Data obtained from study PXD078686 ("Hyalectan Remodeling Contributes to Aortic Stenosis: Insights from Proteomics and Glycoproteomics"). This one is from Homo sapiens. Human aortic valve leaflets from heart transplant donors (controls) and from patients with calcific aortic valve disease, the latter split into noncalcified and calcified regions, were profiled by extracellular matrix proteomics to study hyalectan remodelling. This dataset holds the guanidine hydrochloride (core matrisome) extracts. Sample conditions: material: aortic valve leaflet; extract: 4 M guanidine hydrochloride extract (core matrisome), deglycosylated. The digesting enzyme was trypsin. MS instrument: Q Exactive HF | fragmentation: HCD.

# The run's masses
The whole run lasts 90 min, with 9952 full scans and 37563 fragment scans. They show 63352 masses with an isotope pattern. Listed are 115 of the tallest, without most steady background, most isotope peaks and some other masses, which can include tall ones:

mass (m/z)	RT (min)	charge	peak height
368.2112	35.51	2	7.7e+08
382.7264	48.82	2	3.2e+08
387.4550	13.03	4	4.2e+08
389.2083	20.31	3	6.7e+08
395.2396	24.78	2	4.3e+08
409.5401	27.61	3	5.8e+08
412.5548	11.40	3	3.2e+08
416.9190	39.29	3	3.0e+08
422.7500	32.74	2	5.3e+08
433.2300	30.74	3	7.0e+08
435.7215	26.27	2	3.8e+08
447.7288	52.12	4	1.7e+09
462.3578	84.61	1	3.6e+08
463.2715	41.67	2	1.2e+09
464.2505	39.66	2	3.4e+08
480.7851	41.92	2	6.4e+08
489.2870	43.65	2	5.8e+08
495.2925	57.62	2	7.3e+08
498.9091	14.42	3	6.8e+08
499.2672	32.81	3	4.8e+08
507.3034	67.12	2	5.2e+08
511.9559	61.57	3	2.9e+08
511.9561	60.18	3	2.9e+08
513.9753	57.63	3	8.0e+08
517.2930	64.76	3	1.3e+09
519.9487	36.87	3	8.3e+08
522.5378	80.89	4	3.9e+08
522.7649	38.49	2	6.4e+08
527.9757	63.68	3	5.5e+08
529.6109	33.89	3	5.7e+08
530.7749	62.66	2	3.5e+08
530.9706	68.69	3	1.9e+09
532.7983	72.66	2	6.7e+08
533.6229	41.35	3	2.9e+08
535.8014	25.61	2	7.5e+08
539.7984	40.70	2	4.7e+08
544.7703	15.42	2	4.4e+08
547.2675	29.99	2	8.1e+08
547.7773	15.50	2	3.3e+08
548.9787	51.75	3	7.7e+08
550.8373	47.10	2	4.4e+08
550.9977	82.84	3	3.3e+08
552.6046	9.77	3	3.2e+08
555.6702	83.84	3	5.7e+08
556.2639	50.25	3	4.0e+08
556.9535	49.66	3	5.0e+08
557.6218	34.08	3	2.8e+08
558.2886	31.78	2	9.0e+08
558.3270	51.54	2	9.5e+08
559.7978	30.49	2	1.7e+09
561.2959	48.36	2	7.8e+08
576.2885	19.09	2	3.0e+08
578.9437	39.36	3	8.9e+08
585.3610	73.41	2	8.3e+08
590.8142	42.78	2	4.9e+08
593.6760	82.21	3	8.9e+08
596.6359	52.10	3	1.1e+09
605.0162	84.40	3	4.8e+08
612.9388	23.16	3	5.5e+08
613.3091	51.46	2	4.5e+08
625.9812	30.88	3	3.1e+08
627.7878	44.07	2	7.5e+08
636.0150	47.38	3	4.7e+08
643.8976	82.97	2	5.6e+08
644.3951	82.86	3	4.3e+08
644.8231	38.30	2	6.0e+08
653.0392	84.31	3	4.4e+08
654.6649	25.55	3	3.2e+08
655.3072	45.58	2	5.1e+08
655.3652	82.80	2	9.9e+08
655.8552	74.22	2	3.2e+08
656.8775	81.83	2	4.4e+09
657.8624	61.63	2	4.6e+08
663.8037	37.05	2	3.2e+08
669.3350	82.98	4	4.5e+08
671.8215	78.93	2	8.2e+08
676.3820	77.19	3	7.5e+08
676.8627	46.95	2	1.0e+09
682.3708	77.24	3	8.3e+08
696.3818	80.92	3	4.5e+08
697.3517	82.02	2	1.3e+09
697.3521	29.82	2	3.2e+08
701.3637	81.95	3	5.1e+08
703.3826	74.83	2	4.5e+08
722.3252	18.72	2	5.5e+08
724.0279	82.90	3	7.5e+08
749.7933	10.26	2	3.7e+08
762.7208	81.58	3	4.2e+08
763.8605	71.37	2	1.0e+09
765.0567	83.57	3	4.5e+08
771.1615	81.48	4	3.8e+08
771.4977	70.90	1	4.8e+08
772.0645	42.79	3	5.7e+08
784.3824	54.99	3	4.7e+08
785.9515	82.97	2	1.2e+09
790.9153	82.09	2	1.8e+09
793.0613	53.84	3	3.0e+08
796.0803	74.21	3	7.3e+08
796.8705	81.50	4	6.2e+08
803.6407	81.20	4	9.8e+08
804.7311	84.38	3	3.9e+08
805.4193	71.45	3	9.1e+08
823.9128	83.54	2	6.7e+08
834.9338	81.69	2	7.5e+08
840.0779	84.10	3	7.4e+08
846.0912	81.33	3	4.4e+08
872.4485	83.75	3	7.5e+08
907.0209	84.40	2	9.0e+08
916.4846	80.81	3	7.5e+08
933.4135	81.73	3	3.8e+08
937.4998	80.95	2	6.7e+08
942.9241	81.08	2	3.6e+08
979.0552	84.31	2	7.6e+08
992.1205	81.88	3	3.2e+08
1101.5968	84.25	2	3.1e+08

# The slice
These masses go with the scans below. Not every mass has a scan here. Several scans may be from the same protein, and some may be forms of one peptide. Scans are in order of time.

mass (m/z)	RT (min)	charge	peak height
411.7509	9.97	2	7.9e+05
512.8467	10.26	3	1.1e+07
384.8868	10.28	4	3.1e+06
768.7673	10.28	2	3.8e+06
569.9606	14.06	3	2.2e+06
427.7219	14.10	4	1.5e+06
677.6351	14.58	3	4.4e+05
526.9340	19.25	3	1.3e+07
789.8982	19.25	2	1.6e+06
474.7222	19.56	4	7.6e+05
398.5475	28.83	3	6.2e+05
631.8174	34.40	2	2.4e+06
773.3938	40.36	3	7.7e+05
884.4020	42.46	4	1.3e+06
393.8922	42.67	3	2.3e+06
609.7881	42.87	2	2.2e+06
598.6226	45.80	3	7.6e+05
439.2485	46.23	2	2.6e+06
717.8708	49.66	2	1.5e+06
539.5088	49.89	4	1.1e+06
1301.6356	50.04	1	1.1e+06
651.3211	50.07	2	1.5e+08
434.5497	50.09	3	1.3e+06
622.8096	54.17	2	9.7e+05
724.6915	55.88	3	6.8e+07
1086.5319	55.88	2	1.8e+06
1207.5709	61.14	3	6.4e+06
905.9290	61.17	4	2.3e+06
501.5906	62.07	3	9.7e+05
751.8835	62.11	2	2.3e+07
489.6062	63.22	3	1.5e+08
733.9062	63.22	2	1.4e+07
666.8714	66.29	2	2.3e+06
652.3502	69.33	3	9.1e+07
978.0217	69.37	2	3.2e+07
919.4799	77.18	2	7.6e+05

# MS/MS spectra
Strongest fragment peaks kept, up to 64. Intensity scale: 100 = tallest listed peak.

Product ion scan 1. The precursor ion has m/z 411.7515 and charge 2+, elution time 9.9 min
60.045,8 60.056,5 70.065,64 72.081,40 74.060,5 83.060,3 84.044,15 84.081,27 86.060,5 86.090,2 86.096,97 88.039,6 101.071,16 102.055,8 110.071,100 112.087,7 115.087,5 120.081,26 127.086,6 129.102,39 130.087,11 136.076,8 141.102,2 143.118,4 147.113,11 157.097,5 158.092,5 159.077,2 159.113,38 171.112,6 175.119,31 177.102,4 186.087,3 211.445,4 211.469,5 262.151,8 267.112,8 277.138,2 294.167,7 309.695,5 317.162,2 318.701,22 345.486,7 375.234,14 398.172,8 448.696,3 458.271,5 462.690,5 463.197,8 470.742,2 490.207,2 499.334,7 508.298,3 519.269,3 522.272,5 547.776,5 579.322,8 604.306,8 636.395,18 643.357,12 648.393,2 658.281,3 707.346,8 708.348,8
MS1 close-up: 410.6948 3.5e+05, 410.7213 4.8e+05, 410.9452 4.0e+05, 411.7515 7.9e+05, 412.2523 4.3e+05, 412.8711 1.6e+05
Peaks accounted for:
175.12 y1
499.33 y4
636.40 y5
318.70 y5 2+
158.09 y1-NH3
159.11 a2
60.05 Imm-S
70.07 Imm-P
72.08 Imm-V
84.08 Imm-K-NH3
110.07 Imm-H
112.09 Imm-R-NH3
Proposed peptides:
1. VSHPKVR (prob. 85%)
From: DENN domain-containing protein 4C (DENND4C, Q5VZ89)

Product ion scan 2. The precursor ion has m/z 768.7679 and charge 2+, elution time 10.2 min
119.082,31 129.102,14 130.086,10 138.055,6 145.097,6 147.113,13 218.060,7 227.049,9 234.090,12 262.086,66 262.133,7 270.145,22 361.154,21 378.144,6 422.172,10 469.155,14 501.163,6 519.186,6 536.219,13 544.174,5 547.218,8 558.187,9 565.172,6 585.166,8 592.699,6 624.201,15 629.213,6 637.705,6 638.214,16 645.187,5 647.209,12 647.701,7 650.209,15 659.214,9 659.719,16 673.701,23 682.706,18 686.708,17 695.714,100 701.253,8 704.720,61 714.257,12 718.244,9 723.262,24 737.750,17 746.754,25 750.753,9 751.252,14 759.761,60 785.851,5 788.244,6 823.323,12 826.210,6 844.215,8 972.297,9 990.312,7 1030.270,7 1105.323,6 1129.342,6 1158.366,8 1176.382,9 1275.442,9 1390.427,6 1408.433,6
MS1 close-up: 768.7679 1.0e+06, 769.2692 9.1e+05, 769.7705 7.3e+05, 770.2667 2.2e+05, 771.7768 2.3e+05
Peaks accounted for:
147.11 y1
422.17 y3
536.22 y4
823.32 y7
990.31 y8
1176.38 y10
1275.44 y11
718.24 y12 2+
262.09 b2
361.15 b3
547.22 b5
1390.43 b12
129.10 y1-H2O
130.09 y1-NH3
519.19 y4-NH3
972.30 y8-H2O
544.17 y9-H2O 2+
1158.37 y10-H2O
629.21 y11-H2O 2+
234.09 a2
759.76 precursor-H2O 2+
Proposed peptides:
1. TC[Carbamidomethyl]VADESAENC[Carbamidomethyl]DK with a calcium ion in place of two protons (+37.947 Da) (unlocalised) (prob. 90%)
From: Albumin (ALB, P02768)

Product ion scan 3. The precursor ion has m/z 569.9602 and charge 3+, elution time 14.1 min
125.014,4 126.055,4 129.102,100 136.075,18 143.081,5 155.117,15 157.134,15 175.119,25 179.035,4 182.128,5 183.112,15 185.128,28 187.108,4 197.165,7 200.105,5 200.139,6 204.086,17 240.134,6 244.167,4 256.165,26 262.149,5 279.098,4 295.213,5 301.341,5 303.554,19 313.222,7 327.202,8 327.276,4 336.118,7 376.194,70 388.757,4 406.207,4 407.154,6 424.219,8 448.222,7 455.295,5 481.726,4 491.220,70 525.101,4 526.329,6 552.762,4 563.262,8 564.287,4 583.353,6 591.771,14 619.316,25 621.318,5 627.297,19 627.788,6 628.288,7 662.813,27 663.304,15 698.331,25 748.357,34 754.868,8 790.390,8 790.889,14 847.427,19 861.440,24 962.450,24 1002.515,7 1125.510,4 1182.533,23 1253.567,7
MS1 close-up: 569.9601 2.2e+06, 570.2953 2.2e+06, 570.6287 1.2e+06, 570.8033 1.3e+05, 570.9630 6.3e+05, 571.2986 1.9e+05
Peaks accounted for:
175.12 y1
262.15 y2
376.19 y3
491.22 y4
619.32 y5
748.36 y6
847.43 y7
424.22 y7 2+
962.45 y8
481.73 y8 2+
1125.51 y9
563.26 y9 2+
1182.53 y10
591.77 y10 2+
1253.57 y11
627.30 y11 2+
662.81 y12 2+
698.33 y13 2+
754.87 y14 2+
790.39 y15 2+
200.14 b2
313.22 b3
455.30 b5
526.33 b6
583.35 b7
861.44 b9
182.13 b2-H2O
183.11 b2-NH3
295.21 b3-H2O
564.29 precursor-NH3 3+
143.08 internal AA
157.13 internal AL-CO
185.13 internal AL
256.17 internal ALA
279.10 internal YD
327.20 internal ALAA
336.12 internal GYD
407.15 internal AGYD
136.08 Imm-Y
790.89 y15 2+ isotope
Proposed peptides:
1. KALAAAGYDVEKN[Deamidated]NSR (prob. 95%)
From: Histone H1.2 (H1-2, P16403) (or a close relative)

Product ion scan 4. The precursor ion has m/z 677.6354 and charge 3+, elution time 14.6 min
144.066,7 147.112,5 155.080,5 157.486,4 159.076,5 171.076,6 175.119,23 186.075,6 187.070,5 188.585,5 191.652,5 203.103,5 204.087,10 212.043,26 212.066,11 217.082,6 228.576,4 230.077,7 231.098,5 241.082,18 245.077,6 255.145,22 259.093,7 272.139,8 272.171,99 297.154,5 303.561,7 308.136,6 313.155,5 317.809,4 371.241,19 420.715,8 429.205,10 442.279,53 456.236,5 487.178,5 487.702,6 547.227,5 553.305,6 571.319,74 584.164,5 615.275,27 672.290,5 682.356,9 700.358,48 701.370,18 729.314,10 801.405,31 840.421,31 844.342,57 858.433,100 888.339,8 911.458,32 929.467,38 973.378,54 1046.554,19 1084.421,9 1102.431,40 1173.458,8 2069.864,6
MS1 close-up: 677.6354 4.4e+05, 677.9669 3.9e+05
Peaks accounted for:
175.12 y1
272.17 y2
371.24 y3
442.28 y4
571.32 y5
700.36 y6
801.41 y7
858.43 y8
929.47 y9
429.21 b4
615.28 b6
308.14 b6 2+
672.29 b7
729.31 b8
844.34 b9
973.38 b10
1102.43 b11
1173.46 b12
255.15 y2-NH3
553.31 y5-H2O
682.36 y6-H2O
840.42 y8-H2O
420.72 y8-H2O 2+
911.46 y9-H2O
456.24 y9-H2O 2+
297.15 b3-NH3
1084.42 b11-H2O
159.08 internal GT
187.07 internal GE
203.10 internal TE-CO
217.08 internal DE-CO
230.08 internal ND
231.10 internal TE
241.08 internal EE-H2O
245.08 internal DE
259.09 internal EE
Proposed peptides:
1. KANDGEGGDEEAGTEEAVPR (prob. 99%)
From: Cdc42 effector protein 4 (CDC42EP4, Q9H3Q1)

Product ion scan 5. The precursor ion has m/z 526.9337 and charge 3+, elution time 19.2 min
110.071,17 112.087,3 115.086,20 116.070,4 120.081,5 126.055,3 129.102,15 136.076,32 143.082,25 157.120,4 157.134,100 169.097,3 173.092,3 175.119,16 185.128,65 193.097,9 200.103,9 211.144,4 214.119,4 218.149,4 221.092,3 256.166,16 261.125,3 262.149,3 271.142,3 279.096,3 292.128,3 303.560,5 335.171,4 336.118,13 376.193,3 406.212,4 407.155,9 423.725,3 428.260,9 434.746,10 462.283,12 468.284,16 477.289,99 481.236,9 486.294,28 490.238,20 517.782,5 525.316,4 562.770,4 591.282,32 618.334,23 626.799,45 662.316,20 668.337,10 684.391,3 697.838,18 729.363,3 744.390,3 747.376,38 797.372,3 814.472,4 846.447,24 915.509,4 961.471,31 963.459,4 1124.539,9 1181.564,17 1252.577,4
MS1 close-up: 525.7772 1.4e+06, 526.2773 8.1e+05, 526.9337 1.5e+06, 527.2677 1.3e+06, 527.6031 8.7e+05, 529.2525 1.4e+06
Relative to scan 3, the neutral mass is about 129.08 Da lighter. Recurring here: scan 3's y1, y2 and y3. Shifted by that mass, divided by the ion's charge: that scan's y5 to 490.24 (y4 here), y11 2+ to 562.77 (y9 2+ here).
Peaks accounted for:
175.12 y1
262.15 y2
376.19 y3
490.24 y4
747.38 y6
846.45 y7
423.73 y7 2+
481.24 y8 2+
1124.54 y9
562.77 y9 2+
1181.56 y10
591.28 y10 2+
1252.58 y11
626.80 y11 2+
662.32 y12 2+
697.84 y13 2+
185.13 b2
256.17 b3
618.33 b7
961.47 b10
729.36 y6-H2O
157.13 a2
115.09 internal AA-CO
143.08 internal AA
193.10 internal GY-CO
200.10 internal AAG
214.12 internal AAA
221.09 internal GY
271.14 internal AAAG
279.10 internal YD
292.13 internal AGY
336.12 internal GYD
407.16 internal AGYD
112.09 Imm-R-NH3
136.08 Imm-Y
Proposed peptides:
1. ALAAAGYDVEKNNSR (prob. 99%)
From: Histone H1.2 (H1-2, P16403) (or a close relative)

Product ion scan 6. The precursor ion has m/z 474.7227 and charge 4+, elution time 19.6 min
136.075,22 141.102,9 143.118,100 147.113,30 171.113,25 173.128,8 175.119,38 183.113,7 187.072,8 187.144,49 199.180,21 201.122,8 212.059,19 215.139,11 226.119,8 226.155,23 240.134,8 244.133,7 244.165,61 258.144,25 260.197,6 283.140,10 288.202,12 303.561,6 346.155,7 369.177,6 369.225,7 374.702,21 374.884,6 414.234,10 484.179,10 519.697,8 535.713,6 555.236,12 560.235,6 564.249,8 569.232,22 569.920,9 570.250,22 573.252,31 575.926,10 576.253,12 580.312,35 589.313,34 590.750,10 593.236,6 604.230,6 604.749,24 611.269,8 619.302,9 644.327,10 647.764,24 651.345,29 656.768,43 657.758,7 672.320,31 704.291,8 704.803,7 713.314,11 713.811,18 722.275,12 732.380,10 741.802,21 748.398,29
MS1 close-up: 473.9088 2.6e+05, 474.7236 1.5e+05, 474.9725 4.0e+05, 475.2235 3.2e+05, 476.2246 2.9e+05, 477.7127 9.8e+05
Peaks accounted for:
147.11 y1
244.17 y2
589.31 y5
656.77 y11 2+
713.31 y12 2+
575.93 y15 3+
171.11 b2
569.23 b10 2+
604.75 b11 2+
226.16 y2-H2O
647.76 y11-H2O 2+
704.80 y12-NH3 2+
143.12 a2
346.16 internal C[Carbamidomethyl]GK
414.23 internal GDKL
713.81 y12 2+ isotope
Proposed peptides:
1. AVGDKLPEC[Carbamidomethyl]EAVC[Carbamidomethyl]GKPK and a calcium ion in place of two protons (+37.947 Da), position not fixed by the fragments (prob. 90%)
From: Haptoglobin (HP, P00738) (or a close relative)

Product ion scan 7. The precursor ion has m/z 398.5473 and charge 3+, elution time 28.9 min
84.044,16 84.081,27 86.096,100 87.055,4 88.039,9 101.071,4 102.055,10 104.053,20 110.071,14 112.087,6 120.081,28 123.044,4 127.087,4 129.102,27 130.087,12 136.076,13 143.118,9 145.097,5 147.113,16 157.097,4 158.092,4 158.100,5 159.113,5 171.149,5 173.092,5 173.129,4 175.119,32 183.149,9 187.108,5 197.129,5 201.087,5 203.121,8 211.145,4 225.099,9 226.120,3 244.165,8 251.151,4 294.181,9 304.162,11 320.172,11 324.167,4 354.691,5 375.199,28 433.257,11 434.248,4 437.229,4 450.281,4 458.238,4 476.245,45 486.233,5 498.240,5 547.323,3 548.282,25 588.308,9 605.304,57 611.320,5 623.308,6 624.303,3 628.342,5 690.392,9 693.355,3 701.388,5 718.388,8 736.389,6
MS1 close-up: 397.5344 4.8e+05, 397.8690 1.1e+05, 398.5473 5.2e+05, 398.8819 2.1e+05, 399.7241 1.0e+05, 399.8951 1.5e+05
Peaks accounted for:
175.12 y1
304.16 y2
375.20 y3
476.25 y4
320.17 b2
433.26 b3
548.28 b4
605.30 b5
718.39 b6
158.09 y1-NH3
458.24 y4-H2O
628.34 y6-H2O
437.23 b8-NH3 2+
690.39 a6
145.10 internal TA-CO
173.09 internal TA
201.09 internal AE
84.04 Imm-E-H2O
86.10 Imm-L/I
88.04 Imm-D
102.06 Imm-E
112.09 Imm-R-NH3
136.08 Imm-Y
Proposed peptides:
1. RYLDGLTAER (prob. 99%)
From: Keratin, type II cytoskeletal 2 epidermal (KRT2, P35908) (or a close relative), a common contaminant

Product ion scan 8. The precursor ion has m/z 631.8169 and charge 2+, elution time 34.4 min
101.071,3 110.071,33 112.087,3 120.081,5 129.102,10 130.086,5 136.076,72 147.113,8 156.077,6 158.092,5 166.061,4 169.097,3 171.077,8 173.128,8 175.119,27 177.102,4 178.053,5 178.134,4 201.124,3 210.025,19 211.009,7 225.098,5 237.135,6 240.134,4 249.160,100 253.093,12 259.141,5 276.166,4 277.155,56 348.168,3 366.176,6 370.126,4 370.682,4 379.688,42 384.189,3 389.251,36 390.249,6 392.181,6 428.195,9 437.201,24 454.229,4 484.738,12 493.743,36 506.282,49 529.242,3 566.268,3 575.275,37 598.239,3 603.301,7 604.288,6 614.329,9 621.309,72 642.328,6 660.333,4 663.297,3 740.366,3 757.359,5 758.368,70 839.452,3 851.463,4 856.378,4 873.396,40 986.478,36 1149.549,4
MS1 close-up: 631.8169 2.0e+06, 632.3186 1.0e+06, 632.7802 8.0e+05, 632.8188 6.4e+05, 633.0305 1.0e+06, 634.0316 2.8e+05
Peaks accounted for:
147.11 y1
621.31 y5
758.37 y6
379.69 y6 2+
986.48 y8
493.74 y8 2+
277.16 b2
392.18 b3
642.33 b5
129.10 y1-H2O
130.09 y1-NH3
603.30 y5-H2O
604.29 y5-NH3
740.37 y6-H2O
370.68 y6-H2O 2+
484.74 y8-H2O 2+
259.14 b2-H2O
249.16 a2
366.18 internal DIH
110.07 Imm-H
136.08 Imm-Y
Proposed peptides:
1. YLDIHER[Deamidated]MGK (prob. 30%)
From: Mitochondrial import inner membrane translocase subunit Tim10 (TIMM10, P62072), if the peptide is right

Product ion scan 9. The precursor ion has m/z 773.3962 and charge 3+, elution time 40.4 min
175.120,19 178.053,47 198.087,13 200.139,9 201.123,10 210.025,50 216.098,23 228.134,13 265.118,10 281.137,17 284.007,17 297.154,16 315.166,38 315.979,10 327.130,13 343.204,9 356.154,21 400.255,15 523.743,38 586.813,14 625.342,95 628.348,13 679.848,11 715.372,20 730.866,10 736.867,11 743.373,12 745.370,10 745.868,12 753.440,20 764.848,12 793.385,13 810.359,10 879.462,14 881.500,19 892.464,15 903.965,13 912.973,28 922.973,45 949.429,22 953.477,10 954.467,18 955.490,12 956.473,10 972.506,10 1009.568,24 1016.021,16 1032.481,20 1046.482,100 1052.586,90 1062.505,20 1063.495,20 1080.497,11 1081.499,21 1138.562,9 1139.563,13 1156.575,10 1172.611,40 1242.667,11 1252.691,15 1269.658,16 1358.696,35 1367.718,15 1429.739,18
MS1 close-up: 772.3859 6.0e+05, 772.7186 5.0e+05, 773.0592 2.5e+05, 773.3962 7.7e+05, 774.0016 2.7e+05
Peaks accounted for: none
Proposed peptides: unknown

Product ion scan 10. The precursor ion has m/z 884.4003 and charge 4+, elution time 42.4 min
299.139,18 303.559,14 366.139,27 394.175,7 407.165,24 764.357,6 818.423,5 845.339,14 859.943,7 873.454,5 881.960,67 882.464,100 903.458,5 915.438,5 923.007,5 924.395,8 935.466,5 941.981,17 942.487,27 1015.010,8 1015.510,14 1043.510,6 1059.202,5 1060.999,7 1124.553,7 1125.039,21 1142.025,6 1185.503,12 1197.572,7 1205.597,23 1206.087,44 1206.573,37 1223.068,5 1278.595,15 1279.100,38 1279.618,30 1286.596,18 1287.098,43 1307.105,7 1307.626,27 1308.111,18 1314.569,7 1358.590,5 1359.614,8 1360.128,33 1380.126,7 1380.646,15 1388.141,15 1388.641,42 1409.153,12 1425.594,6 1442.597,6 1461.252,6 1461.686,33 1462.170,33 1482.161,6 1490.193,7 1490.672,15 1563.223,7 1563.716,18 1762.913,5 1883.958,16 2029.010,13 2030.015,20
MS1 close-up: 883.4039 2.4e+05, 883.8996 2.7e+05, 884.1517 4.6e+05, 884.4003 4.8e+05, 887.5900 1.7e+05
Peaks accounted for: none
Proposed peptides: unknown
A peptide near this m/z would explain some peaks: YYQENFC[Carbamidomethyl]EQIC[Carbamidomethyl]SK (2+, m/z 884.87): y3 394.18, y6 764.36, y7 924.40, y9 1185.50, y11 1442.60

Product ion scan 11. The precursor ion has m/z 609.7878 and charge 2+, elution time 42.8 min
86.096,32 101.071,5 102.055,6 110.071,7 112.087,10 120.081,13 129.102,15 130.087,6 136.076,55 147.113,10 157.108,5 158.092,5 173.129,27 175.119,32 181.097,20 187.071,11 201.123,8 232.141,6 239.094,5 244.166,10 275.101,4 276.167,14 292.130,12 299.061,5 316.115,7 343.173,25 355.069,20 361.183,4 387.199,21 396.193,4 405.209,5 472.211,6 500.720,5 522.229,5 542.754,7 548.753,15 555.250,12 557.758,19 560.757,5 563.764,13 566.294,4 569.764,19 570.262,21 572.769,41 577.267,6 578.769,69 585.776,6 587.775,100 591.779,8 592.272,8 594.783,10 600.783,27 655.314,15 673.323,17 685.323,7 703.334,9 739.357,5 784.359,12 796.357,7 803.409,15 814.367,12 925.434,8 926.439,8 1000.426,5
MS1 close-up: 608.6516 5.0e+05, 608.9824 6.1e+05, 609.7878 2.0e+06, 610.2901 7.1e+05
Peaks accounted for:
175.12 y1
276.17 y2
405.21 y3
201.12 b2
814.37 b7
157.11 y1-H2O
158.09 y1-NH3
387.20 y3-H2O
472.21 y7-H2O 2+
500.72 y8-H2O 2+
796.36 b7-H2O
173.13 a2
600.78 precursor-H2O 2+
86.10 Imm-L/I
102.06 Imm-E
112.09 Imm-R-NH3
136.08 Imm-Y
Proposed peptides:
1. ISGLIYEETR with a calcium ion in place of two protons (+37.947 Da) (unlocalised) (prob. 35%)
From: Histone H4 (H4C1, P62805), if the peptide is right

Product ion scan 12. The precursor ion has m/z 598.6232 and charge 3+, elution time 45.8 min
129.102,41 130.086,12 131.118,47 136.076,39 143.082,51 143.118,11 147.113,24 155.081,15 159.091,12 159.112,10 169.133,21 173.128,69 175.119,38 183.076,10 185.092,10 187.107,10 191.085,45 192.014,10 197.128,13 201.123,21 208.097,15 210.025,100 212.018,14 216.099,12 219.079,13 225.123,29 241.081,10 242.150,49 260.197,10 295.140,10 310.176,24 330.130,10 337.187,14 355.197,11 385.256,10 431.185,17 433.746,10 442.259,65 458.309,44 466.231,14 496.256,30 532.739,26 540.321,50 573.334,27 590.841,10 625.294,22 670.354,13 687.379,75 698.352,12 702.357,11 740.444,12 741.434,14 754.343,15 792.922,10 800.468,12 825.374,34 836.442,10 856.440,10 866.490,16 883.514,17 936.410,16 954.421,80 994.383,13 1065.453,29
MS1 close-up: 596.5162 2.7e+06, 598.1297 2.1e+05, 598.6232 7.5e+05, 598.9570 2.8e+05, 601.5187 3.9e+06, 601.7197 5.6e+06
Peaks accounted for:
175.12 y1
458.31 y4
573.33 y5
687.38 y6
800.47 y7
219.08 b2
994.38 b9
670.35 y6-NH3
191.09 a2
Proposed peptides:
1. SMEDKGMTNINDGLLR (prob. 90%)
From: Inter-alpha-trypsin inhibitor heavy chain H3 (ITIH3, Q06033)

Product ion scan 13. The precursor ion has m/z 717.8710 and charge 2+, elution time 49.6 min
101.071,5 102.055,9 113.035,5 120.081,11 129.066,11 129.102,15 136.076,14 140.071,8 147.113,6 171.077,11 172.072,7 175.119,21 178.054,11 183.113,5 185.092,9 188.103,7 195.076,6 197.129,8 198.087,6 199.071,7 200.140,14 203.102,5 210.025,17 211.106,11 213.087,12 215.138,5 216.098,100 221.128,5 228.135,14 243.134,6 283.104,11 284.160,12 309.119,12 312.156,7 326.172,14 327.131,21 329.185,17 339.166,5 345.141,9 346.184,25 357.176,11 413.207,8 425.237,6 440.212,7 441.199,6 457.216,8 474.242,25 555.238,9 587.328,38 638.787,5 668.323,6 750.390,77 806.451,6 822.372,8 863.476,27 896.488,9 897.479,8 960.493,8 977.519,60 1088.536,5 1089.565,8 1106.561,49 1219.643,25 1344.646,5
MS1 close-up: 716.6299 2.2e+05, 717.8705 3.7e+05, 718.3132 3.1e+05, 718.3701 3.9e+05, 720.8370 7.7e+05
Peaks accounted for:
175.12 y1
346.18 y3
474.24 y4
587.33 y5
750.39 y6
863.48 y7
977.52 y8
1106.56 y9
1219.64 y10
216.10 b2
329.19 b3
1089.57 b9
457.22 y4-NH3
960.49 y8-NH3
198.09 b2-H2O
199.07 b2-NH3
312.16 b3-NH3
440.21 b4-H2O
441.20 b4-NH3
555.24 b5-NH3
668.32 b6-NH3
188.10 a2
172.07 internal GN
200.14 internal NL-CO
215.14 internal LE-CO
228.14 internal NL
243.13 internal LE
339.17 internal NLE-H2O
357.18 internal NLE
101.07 Imm-Q
102.06 Imm-E
136.08 Imm-Y
Proposed peptides:
1. TNLENLYLQGNR (prob. 99%)
From: Fibromodulin (FMOD, Q06828)

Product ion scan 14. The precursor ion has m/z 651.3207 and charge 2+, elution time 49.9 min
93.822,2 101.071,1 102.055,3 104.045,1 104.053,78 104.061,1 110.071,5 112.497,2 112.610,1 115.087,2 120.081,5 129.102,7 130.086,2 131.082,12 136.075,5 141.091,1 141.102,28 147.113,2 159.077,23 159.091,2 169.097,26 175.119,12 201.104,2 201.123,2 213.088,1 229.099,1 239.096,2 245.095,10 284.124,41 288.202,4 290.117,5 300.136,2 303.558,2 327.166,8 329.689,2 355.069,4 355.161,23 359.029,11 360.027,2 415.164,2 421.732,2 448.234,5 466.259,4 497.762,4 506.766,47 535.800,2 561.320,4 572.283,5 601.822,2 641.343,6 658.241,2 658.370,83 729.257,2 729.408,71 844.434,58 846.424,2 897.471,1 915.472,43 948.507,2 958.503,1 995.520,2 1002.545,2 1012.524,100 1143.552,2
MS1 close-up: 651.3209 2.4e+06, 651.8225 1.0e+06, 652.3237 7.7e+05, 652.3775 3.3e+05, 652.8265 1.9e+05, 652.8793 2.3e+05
Peaks accounted for:
175.12 y1
288.20 y2
448.23 y3
561.32 y4
658.37 y5
729.41 y6
844.43 y7
915.47 y8
1012.52 y9
506.77 y9 2+
572.28 y10 2+
159.08 b2
290.12 b3
641.34 y5-NH3
497.76 y9-H2O 2+
131.08 a2
141.10 internal PA-CO
169.10 internal PA
201.10 internal MP-CO
229.10 internal MP
284.12 internal PAD
300.14 internal AMP
355.16 internal PADA
415.16 internal MPAD
104.05 Imm-M
Proposed peptides:
1. SAMPADAPLC[Carbamidomethyl]LR (prob. 99%)
From: Fibromodulin (FMOD, Q06828)

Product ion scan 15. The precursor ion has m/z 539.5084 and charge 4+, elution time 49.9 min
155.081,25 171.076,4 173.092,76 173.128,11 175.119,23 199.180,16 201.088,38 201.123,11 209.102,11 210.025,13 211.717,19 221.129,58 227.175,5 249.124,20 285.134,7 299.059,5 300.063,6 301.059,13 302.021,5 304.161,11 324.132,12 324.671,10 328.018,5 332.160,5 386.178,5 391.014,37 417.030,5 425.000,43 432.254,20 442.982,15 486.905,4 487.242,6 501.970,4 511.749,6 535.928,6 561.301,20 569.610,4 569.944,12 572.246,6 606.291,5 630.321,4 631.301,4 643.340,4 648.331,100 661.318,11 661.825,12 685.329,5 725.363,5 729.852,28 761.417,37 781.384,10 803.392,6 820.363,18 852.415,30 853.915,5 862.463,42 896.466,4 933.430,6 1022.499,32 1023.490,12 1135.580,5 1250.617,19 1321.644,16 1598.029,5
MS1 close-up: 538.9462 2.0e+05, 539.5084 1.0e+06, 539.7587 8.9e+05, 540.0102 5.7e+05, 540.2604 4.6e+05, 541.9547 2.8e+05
Peaks accounted for:
175.12 y1
304.16 y2
432.25 y3
561.30 y4
648.33 y5
324.67 y5 2+
761.42 y6
862.46 y7
1022.50 y8
511.75 y8 2+
1135.58 y9
1250.62 y10
1321.64 y11
661.32 y11 2+
729.85 y12 2+
486.91 y12 3+
803.39 y13 2+
535.93 y13 3+
853.92 y14 2+
569.61 y14 3+
201.09 b2
630.32 y5-H2O
631.30 y5-NH3
173.09 a2
173.13 internal LS-CO
201.12 internal LS
209.10 internal HA
221.13 internal TF-CO
249.12 internal TF
285.13 internal FH
324.13 internal HAD
487.24 y12 3+ isotope
661.83 y11 2+ isotope
Proposed peptides:
1. AETFTFHADIC[Carbamidomethyl]TLSEKER (prob. 99%)
From: Albumin (ALB, P02768)

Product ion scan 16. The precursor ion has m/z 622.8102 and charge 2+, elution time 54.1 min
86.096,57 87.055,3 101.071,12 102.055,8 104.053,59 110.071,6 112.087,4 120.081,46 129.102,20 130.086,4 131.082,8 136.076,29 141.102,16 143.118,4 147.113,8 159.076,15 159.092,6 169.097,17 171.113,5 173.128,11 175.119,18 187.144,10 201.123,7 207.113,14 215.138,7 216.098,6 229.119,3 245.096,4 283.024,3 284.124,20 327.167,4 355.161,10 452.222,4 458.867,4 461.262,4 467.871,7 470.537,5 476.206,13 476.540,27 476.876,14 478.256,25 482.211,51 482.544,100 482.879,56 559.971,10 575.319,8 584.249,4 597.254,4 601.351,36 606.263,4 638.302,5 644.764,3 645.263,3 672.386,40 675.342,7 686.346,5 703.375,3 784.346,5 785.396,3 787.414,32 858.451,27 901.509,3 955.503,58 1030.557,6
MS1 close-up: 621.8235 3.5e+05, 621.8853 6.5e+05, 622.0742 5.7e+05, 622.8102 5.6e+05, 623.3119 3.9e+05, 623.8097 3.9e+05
Compared with scan 14, the neutral mass is about 57.02 Da lighter. Recurring here: scan 14's b2 and y1. Shifted by that mass: scan 14's y5 to 601.35, y6 to 672.39, y7 to 787.41, y8 to 858.45, y9 to 955.50.
Peaks accounted for:
175.12 y1
601.35 y5
672.39 y6
787.41 y7
858.45 y8
955.50 y9
478.26 y9 2+
159.08 b2
131.08 a2
284.12 internal PAD
355.16 internal PADA
86.10 Imm-L/I
104.05 Imm-M
112.09 Imm-R-NH3
Proposed peptides:
1. SAMPADAPLCLR (prob. 99%)
From: Fibromodulin (FMOD, Q06828)

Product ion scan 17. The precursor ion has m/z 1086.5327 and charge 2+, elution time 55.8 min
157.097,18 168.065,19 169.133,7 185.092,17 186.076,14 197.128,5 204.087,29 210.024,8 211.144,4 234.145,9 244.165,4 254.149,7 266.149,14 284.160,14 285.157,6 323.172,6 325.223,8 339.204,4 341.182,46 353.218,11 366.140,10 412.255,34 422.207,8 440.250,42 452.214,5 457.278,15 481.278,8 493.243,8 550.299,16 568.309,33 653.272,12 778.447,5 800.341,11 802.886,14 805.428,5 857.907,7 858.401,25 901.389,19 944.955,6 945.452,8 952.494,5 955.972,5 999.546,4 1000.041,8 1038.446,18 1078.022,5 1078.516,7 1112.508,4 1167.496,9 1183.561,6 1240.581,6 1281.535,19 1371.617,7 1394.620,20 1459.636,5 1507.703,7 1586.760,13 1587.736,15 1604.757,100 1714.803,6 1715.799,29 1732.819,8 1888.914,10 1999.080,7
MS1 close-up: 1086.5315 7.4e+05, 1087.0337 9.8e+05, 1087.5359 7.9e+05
Peaks accounted for:
234.15 y2
422.21 y4
493.24 y5
653.27 y6
800.34 y7
901.39 y8
1038.45 y9
1167.50 y10
1281.54 y11
1394.62 y12
1507.70 y13
1604.76 y14
802.89 y14 2+
1732.82 y15
1888.91 y17
944.96 y17 2+
185.09 b2
284.16 b3
341.18 b4
440.25 b5
568.31 b6
778.45 b8
1586.76 y14-H2O
1587.74 y14-NH3
1714.80 y15-H2O
1715.80 y15-NH3
857.91 y15-H2O 2+
858.40 y15-NH3 2+
266.15 b3-H2O
323.17 b4-H2O
550.30 b6-H2O
157.10 a2
412.26 a5
1078.02 precursor-NH3 2+
169.13 internal PV-CO
197.13 internal PV
211.14 internal PI
254.15 internal PVG
285.16 internal GVQ
339.20 internal QPI
353.22 internal PVGV
481.28 internal PVGVQ
945.45 y17 2+ isotope
1078.52 precursor-NH3 2+ isotope
Proposed peptides:
1. SPVGVQPILNEHTFC[Carbamidomethyl]AGMSK (prob. 99%)
From: Haptoglobin (HP, P00738)

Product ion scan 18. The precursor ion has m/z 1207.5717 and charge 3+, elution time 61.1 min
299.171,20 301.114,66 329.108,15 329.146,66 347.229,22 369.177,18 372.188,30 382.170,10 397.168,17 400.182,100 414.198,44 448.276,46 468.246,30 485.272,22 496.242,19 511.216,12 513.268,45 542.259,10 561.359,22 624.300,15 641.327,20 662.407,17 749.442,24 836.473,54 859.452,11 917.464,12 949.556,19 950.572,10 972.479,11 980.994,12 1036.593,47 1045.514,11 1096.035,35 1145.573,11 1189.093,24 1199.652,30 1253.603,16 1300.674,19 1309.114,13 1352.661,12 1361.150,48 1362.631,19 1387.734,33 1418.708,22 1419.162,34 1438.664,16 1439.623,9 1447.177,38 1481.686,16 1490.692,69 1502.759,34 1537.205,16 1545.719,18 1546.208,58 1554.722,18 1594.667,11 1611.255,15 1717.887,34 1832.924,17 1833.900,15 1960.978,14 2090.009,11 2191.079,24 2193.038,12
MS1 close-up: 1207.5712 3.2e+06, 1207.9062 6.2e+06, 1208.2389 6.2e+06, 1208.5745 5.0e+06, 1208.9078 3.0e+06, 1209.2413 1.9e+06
Peaks accounted for:
347.23 y3
448.28 y4
561.36 y5
662.41 y6
749.44 y7
836.47 y8
949.56 y9
1036.59 y10
1199.65 y11
1387.73 y13
1502.76 y14
1717.89 y16
859.45 y16 2+
1832.92 y17
1960.98 y18
980.99 y18 2+
2090.01 y19
1045.51 y19 2+
2191.08 y20
1096.04 y20 2+
1145.57 y21 2+
1189.09 y22 2+
1253.60 y23 2+
1361.15 y25 2+
1447.18 y27 2+
1490.69 y28 2+
1554.72 y29 2+
1611.26 y30 2+
329.15 b3
400.18 b4
513.27 b5
641.33 b6
972.48 y18-NH3 2+
1309.11 y24-NH3 2+
1438.66 y27-NH3 2+
1481.69 y28-H2O 2+
1545.72 y29-H2O 2+
1546.21 y29-NH3 2+
382.17 b4-H2O
496.24 b5-NH3
624.30 b6-NH3
372.19 a4
485.27 a5
299.17 internal NAL
301.11 internal DNA
414.20 internal DNAL
Proposed peptides:
1. VDNALQSGN[Deamidated]SQESVTEQDSKDSTYSLSSTLTLSK (prob. 95%)
From: Immunoglobulin kappa light chain (P0DOX7) (or a close relative)

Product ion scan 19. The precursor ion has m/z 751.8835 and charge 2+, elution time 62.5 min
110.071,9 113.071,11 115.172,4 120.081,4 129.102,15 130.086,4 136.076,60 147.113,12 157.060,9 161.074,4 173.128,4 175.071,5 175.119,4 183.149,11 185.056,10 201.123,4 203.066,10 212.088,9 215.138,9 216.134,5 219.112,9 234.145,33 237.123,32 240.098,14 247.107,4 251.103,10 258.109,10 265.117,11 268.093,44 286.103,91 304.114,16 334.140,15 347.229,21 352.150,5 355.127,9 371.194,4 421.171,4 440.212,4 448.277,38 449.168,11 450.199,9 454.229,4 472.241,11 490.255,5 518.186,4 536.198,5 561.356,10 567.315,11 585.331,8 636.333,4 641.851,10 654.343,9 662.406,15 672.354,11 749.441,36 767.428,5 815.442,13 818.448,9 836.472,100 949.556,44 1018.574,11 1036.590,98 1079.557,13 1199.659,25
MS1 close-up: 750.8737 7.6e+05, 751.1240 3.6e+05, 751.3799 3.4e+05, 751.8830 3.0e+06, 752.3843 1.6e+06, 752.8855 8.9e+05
Compared with scan 18, the neutral mass is about 2117.94 Da lighter. Shared peaks include scan 18's y4, y5, y6, y7, y8, y9, y10 and y11.
Peaks accounted for:
147.11 y1
234.15 y2
347.23 y3
448.28 y4
561.36 y5
662.41 y6
749.44 y7
836.47 y8
949.56 y9
1036.59 y10
1199.66 y11
203.07 b2
304.11 b3
129.10 y1-H2O
130.09 y1-NH3
216.13 y2-H2O
1018.57 y10-H2O
641.85 y12-H2O 2+
185.06 b2-H2O
286.10 b3-H2O
449.17 b4-H2O
536.20 b5-H2O
175.07 a2
173.13 internal SL-CO
201.12 internal SL
215.14 internal TL
237.12 internal TY-CO
247.11 internal TY-H2O
251.10 internal YS
265.12 internal TY
334.14 internal STY-H2O
352.15 internal STY
136.08 Imm-Y
Proposed peptides:
1. DSTYSLSSTLTLSK (prob. 99%)
From: Immunoglobulin kappa light chain (P0DOX7) (or a close relative)

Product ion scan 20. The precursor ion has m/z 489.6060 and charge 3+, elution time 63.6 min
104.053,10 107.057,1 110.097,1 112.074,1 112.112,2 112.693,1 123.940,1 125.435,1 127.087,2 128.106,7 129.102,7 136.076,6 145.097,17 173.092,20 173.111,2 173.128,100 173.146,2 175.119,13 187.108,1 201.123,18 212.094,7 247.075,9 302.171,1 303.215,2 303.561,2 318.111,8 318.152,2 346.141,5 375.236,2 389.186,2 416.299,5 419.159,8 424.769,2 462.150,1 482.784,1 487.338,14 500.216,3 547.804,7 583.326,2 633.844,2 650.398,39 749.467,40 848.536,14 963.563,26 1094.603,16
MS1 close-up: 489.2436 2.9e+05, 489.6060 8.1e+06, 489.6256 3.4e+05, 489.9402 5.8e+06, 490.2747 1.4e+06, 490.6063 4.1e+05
Peaks accounted for:
175.12 y1
303.22 y2
416.30 y3
487.34 y4
650.40 y5
749.47 y6
375.24 y6 2+
848.54 y7
424.77 y7 2+
963.56 y8
1094.60 y9
547.80 y9 2+
583.33 y10 2+
633.84 y11 2+
201.12 b2
302.17 b3
173.13 a2
145.10 internal TA-CO
173.09 internal TA
247.08 internal MD
318.11 internal AMD
346.14 internal MDV
419.16 internal TAMD
104.05 Imm-M
136.08 Imm-Y
Proposed peptides:
1. TVTAMDVVYALKR (prob. 99%)
From: Histone H4 (H4C1, P62805)

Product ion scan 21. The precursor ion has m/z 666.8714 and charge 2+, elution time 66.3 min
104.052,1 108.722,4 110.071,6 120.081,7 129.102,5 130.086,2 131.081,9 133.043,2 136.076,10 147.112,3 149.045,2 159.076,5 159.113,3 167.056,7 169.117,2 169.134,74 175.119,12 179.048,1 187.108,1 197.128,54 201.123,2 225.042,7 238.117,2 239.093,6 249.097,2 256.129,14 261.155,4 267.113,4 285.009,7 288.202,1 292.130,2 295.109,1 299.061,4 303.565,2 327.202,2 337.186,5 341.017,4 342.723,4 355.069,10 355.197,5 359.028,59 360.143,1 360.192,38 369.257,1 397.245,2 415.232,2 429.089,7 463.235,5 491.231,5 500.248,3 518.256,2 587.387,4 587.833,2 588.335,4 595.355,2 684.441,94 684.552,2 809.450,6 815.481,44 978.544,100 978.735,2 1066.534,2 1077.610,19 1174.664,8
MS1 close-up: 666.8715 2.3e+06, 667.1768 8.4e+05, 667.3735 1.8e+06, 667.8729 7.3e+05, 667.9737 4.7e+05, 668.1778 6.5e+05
Peaks accounted for:
175.12 y1
288.20 y2
587.39 y5
684.44 y6
342.72 y6 2+
815.48 y7
978.54 y8
1077.61 y9
1174.66 y10
587.83 y10 2+
159.08 b2
256.13 b3
355.20 b4
518.26 b5
238.12 b3-H2O
337.19 b4-H2O
500.25 b5-H2O
131.08 a2
327.20 a4
169.13 internal PV-CO
197.13 internal PV
201.12 internal TV
295.11 internal YM
360.19 internal PVY
397.25 internal PTVV
491.23 internal PVYM
104.05 Imm-M
136.08 Imm-Y
Proposed peptides:
1. SAPVYMPTVVLR (prob. 99%)
From: Interleukin-17D (IL17D, Q8TAD2)

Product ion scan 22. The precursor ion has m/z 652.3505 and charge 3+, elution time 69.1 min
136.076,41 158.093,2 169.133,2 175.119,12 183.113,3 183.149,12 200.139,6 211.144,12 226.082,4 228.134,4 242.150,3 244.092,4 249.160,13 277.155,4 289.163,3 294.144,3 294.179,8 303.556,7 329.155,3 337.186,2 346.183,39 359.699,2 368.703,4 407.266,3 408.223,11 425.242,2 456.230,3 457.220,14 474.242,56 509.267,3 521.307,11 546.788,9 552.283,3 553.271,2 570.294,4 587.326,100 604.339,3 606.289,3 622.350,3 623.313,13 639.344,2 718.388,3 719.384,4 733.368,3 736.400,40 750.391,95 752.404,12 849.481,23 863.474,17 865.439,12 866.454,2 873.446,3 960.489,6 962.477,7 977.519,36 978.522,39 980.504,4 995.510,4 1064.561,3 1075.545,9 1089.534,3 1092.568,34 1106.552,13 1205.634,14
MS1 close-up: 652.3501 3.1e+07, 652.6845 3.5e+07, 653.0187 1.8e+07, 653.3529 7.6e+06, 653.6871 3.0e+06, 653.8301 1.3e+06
Compared with scan 13, the neutral mass is about 520.30 Da heavier. The peaks in common include that scan's y1, y3, y4, y5, y6, y7, y8 and y9. Moved by the same mass: scan 13's b2 to 736.40 (b7 here), b3 to 849.48 (b8 here).
Peaks accounted for:
175.12 y1
289.16 y2
346.18 y3
474.24 y4
587.33 y5
750.39 y6
863.47 y7
977.52 y8
1106.55 y9
211.14 b2
407.27 b4
521.31 b5
622.35 b6
736.40 b7
849.48 b8
978.52 b9
1092.57 b10
158.09 y1-NH3
329.16 y3-NH3
456.23 y4-H2O
457.22 y4-NH3
570.29 y5-NH3
733.37 y6-NH3
960.49 y8-NH3
1089.53 y9-NH3
604.34 b6-H2O
718.39 b7-H2O
1075.55 b10-NH3
183.15 a2
200.14 internal NL-CO
226.08 internal EN-H2O
228.13 internal NL
242.15 internal LQ
244.09 internal EN
249.16 internal LY-CO
277.16 internal LY
294.18 internal PPV
408.22 internal PPVN
623.31 internal PPVNTN
639.34 internal PVNTNL
136.08 Imm-Y
Proposed peptides:
1. IPPVNTNLENLYLQGNR (prob. 98%)
From: Fibromodulin (FMOD, Q06828)

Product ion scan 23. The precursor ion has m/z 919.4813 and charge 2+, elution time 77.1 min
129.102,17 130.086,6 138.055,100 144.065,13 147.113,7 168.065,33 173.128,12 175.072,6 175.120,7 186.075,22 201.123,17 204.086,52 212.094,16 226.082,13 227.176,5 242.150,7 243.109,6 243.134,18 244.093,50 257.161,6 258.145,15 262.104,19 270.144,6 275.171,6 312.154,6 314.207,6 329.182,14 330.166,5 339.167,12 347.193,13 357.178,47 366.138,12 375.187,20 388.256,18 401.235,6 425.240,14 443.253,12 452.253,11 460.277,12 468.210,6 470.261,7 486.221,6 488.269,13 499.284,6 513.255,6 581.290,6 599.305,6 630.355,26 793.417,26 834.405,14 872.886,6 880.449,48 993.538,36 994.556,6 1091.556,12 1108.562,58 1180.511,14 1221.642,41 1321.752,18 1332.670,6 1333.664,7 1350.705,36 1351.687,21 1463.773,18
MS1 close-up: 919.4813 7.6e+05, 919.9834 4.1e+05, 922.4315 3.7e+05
Peaks accounted for:
147.11 y1
275.17 y2
388.26 y3
630.36 y5
793.42 y6
880.45 y7
993.54 y8
1108.56 y9
1221.64 y10
1350.71 y11
1463.77 y12
175.07 b2
262.10 b3
375.19 b4
488.27 b5
129.10 y1-H2O
130.09 y1-NH3
257.16 y2-H2O
258.15 y2-NH3
499.28 y4-NH3
1332.67 y11-H2O
1333.66 y11-NH3
244.09 b3-H2O
357.18 b4-H2O
470.26 b5-H2O
599.31 b6-H2O
347.19 a4
460.28 a5
173.13 internal SL-CO
201.12 internal SL
227.18 internal LL
242.15 internal QL
243.11 internal NQ
243.13 internal LE
314.21 internal SLL
443.25 internal SLLE
Proposed peptides:
1. SSSLLELDLSYNQLQK (prob. 99%)
From: Fibromodulin (FMOD, Q06828)

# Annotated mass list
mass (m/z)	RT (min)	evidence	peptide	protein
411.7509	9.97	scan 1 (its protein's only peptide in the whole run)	VSHPKVR	DENND4C (rests on one peptide)
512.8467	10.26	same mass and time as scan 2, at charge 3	TC[Carbamidomethyl]VADESAENC[Carbamidomethyl]DK with a calcium ion in place of two protons (+37.947 Da) (unlocalised)	ALB
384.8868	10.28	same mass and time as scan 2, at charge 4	TC[Carbamidomethyl]VADESAENC[Carbamidomethyl]DK with a calcium ion in place of two protons (+37.947 Da); the site is not settled	ALB
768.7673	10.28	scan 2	TC[Carbamidomethyl]VADESAENC[Carbamidomethyl]DK + a calcium ion in place of two protons (+37.947 Da) (site open)	ALB
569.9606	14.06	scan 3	KALAAAGYDVEKN[Deamidated]NSR	H1-2 (or a close relative)
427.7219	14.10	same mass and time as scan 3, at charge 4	KALAAAGYDVEKN[Deamidated]NSR	H1-2 (or a close relative)
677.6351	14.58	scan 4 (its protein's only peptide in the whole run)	KANDGEGGDEEAGTEEAVPR	CDC42EP4 (rests on one peptide)
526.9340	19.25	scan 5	ALAAAGYDVEKNNSR	H1-2 (or a close relative)
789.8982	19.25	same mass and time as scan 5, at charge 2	ALAAAGYDVEKNNSR	H1-2 (or a close relative)
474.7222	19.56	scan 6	AVGDKLPEC[Carbamidomethyl]EAVC[Carbamidomethyl]GKPK plus a calcium ion in place of two protons (+37.947 Da), site not determined	HP (or a close relative)
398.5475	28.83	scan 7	RYLDGLTAER	KRT2 (or a close relative), a contaminant
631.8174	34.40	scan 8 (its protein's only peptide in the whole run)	YLDIHER[Deamidated]MGK (only a guess)	TIMM10, if the peptide is right (rests on one peptide)
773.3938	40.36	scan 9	no label	-
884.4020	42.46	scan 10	no label	-
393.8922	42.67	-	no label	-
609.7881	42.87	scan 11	ISGLIYEETR plus a calcium ion in place of two protons (+37.947 Da), site not determined (only a guess)	H4C1, if the peptide is right
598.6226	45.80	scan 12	SMEDKGMTNINDGLLR	ITIH3
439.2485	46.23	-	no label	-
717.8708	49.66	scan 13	TNLENLYLQGNR	FMOD
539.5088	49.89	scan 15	AETFTFHADIC[Carbamidomethyl]TLSEKER	ALB
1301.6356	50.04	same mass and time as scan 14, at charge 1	SAMPADAPLC[Carbamidomethyl]LR	FMOD
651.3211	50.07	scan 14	SAMPADAPLC[Carbamidomethyl]LR	FMOD
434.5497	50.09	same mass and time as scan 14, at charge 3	SAMPADAPLC[Carbamidomethyl]LR	FMOD
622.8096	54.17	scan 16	SAMPADAPLCLR	FMOD
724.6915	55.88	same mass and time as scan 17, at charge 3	SPVGVQPILNEHTFC[Carbamidomethyl]AGMSK	HP
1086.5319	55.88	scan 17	SPVGVQPILNEHTFC[Carbamidomethyl]AGMSK	HP
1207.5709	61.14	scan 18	VDNALQSGN[Deamidated]SQESVTEQDSKDSTYSLSSTLTLSK	Immunoglobulin kappa light chain (P0DOX7) (or a close relative)
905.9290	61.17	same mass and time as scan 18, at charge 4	VDNALQSGN[Deamidated]SQESVTEQDSKDSTYSLSSTLTLSK	Immunoglobulin kappa light chain (P0DOX7) (or a close relative)
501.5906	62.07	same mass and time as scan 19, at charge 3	DSTYSLSSTLTLSK	Immunoglobulin kappa light chain (P0DOX7) (or a close relative)
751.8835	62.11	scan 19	DSTYSLSSTLTLSK	Immunoglobulin kappa light chain (P0DOX7) (or a close relative)
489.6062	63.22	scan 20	TVTAMDVVYALKR	H4C1
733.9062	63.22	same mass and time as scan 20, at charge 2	TVTAMDVVYALKR	H4C1
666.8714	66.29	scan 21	SAPVYMPTVVLR	IL17D
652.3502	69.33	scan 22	IPPVNTNLENLYLQGNR	FMOD
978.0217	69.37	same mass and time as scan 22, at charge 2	IPPVNTNLENLYLQGNR	FMOD
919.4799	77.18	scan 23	SSSLLELDLSYNQLQK	FMOD

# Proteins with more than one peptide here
- Scans 2 and 15: 2 peptides of Albumin (ALB, P02768). These scans cover residues 76-88 and 528-545 of its 609 residues.
- Scans 3 and 5: 2 peptides of Histone H1.2 (H1-2, P16403). These scans cover residues 64-79 of its 213 residues. Each could also come from a close relative.
- Scans 6 and 17: 2 peptides of Haptoglobin (HP, P00738). These scans cover residues 137-153 and 326-345 of its 406 residues. 1 of the peptides could also come from a close relative.
- Scans 13, 14, 16, 22 and 23: 4 peptides of Fibromodulin (FMOD, Q06828). These scans cover residues 292-324 and 358-369 of its 376 residues.
- Scans 18 and 19: 2 peptides of Immunoglobulin kappa light chain (P0DOX7). These scans cover residues 150-183 of its 214 residues. Each could also come from a close relative.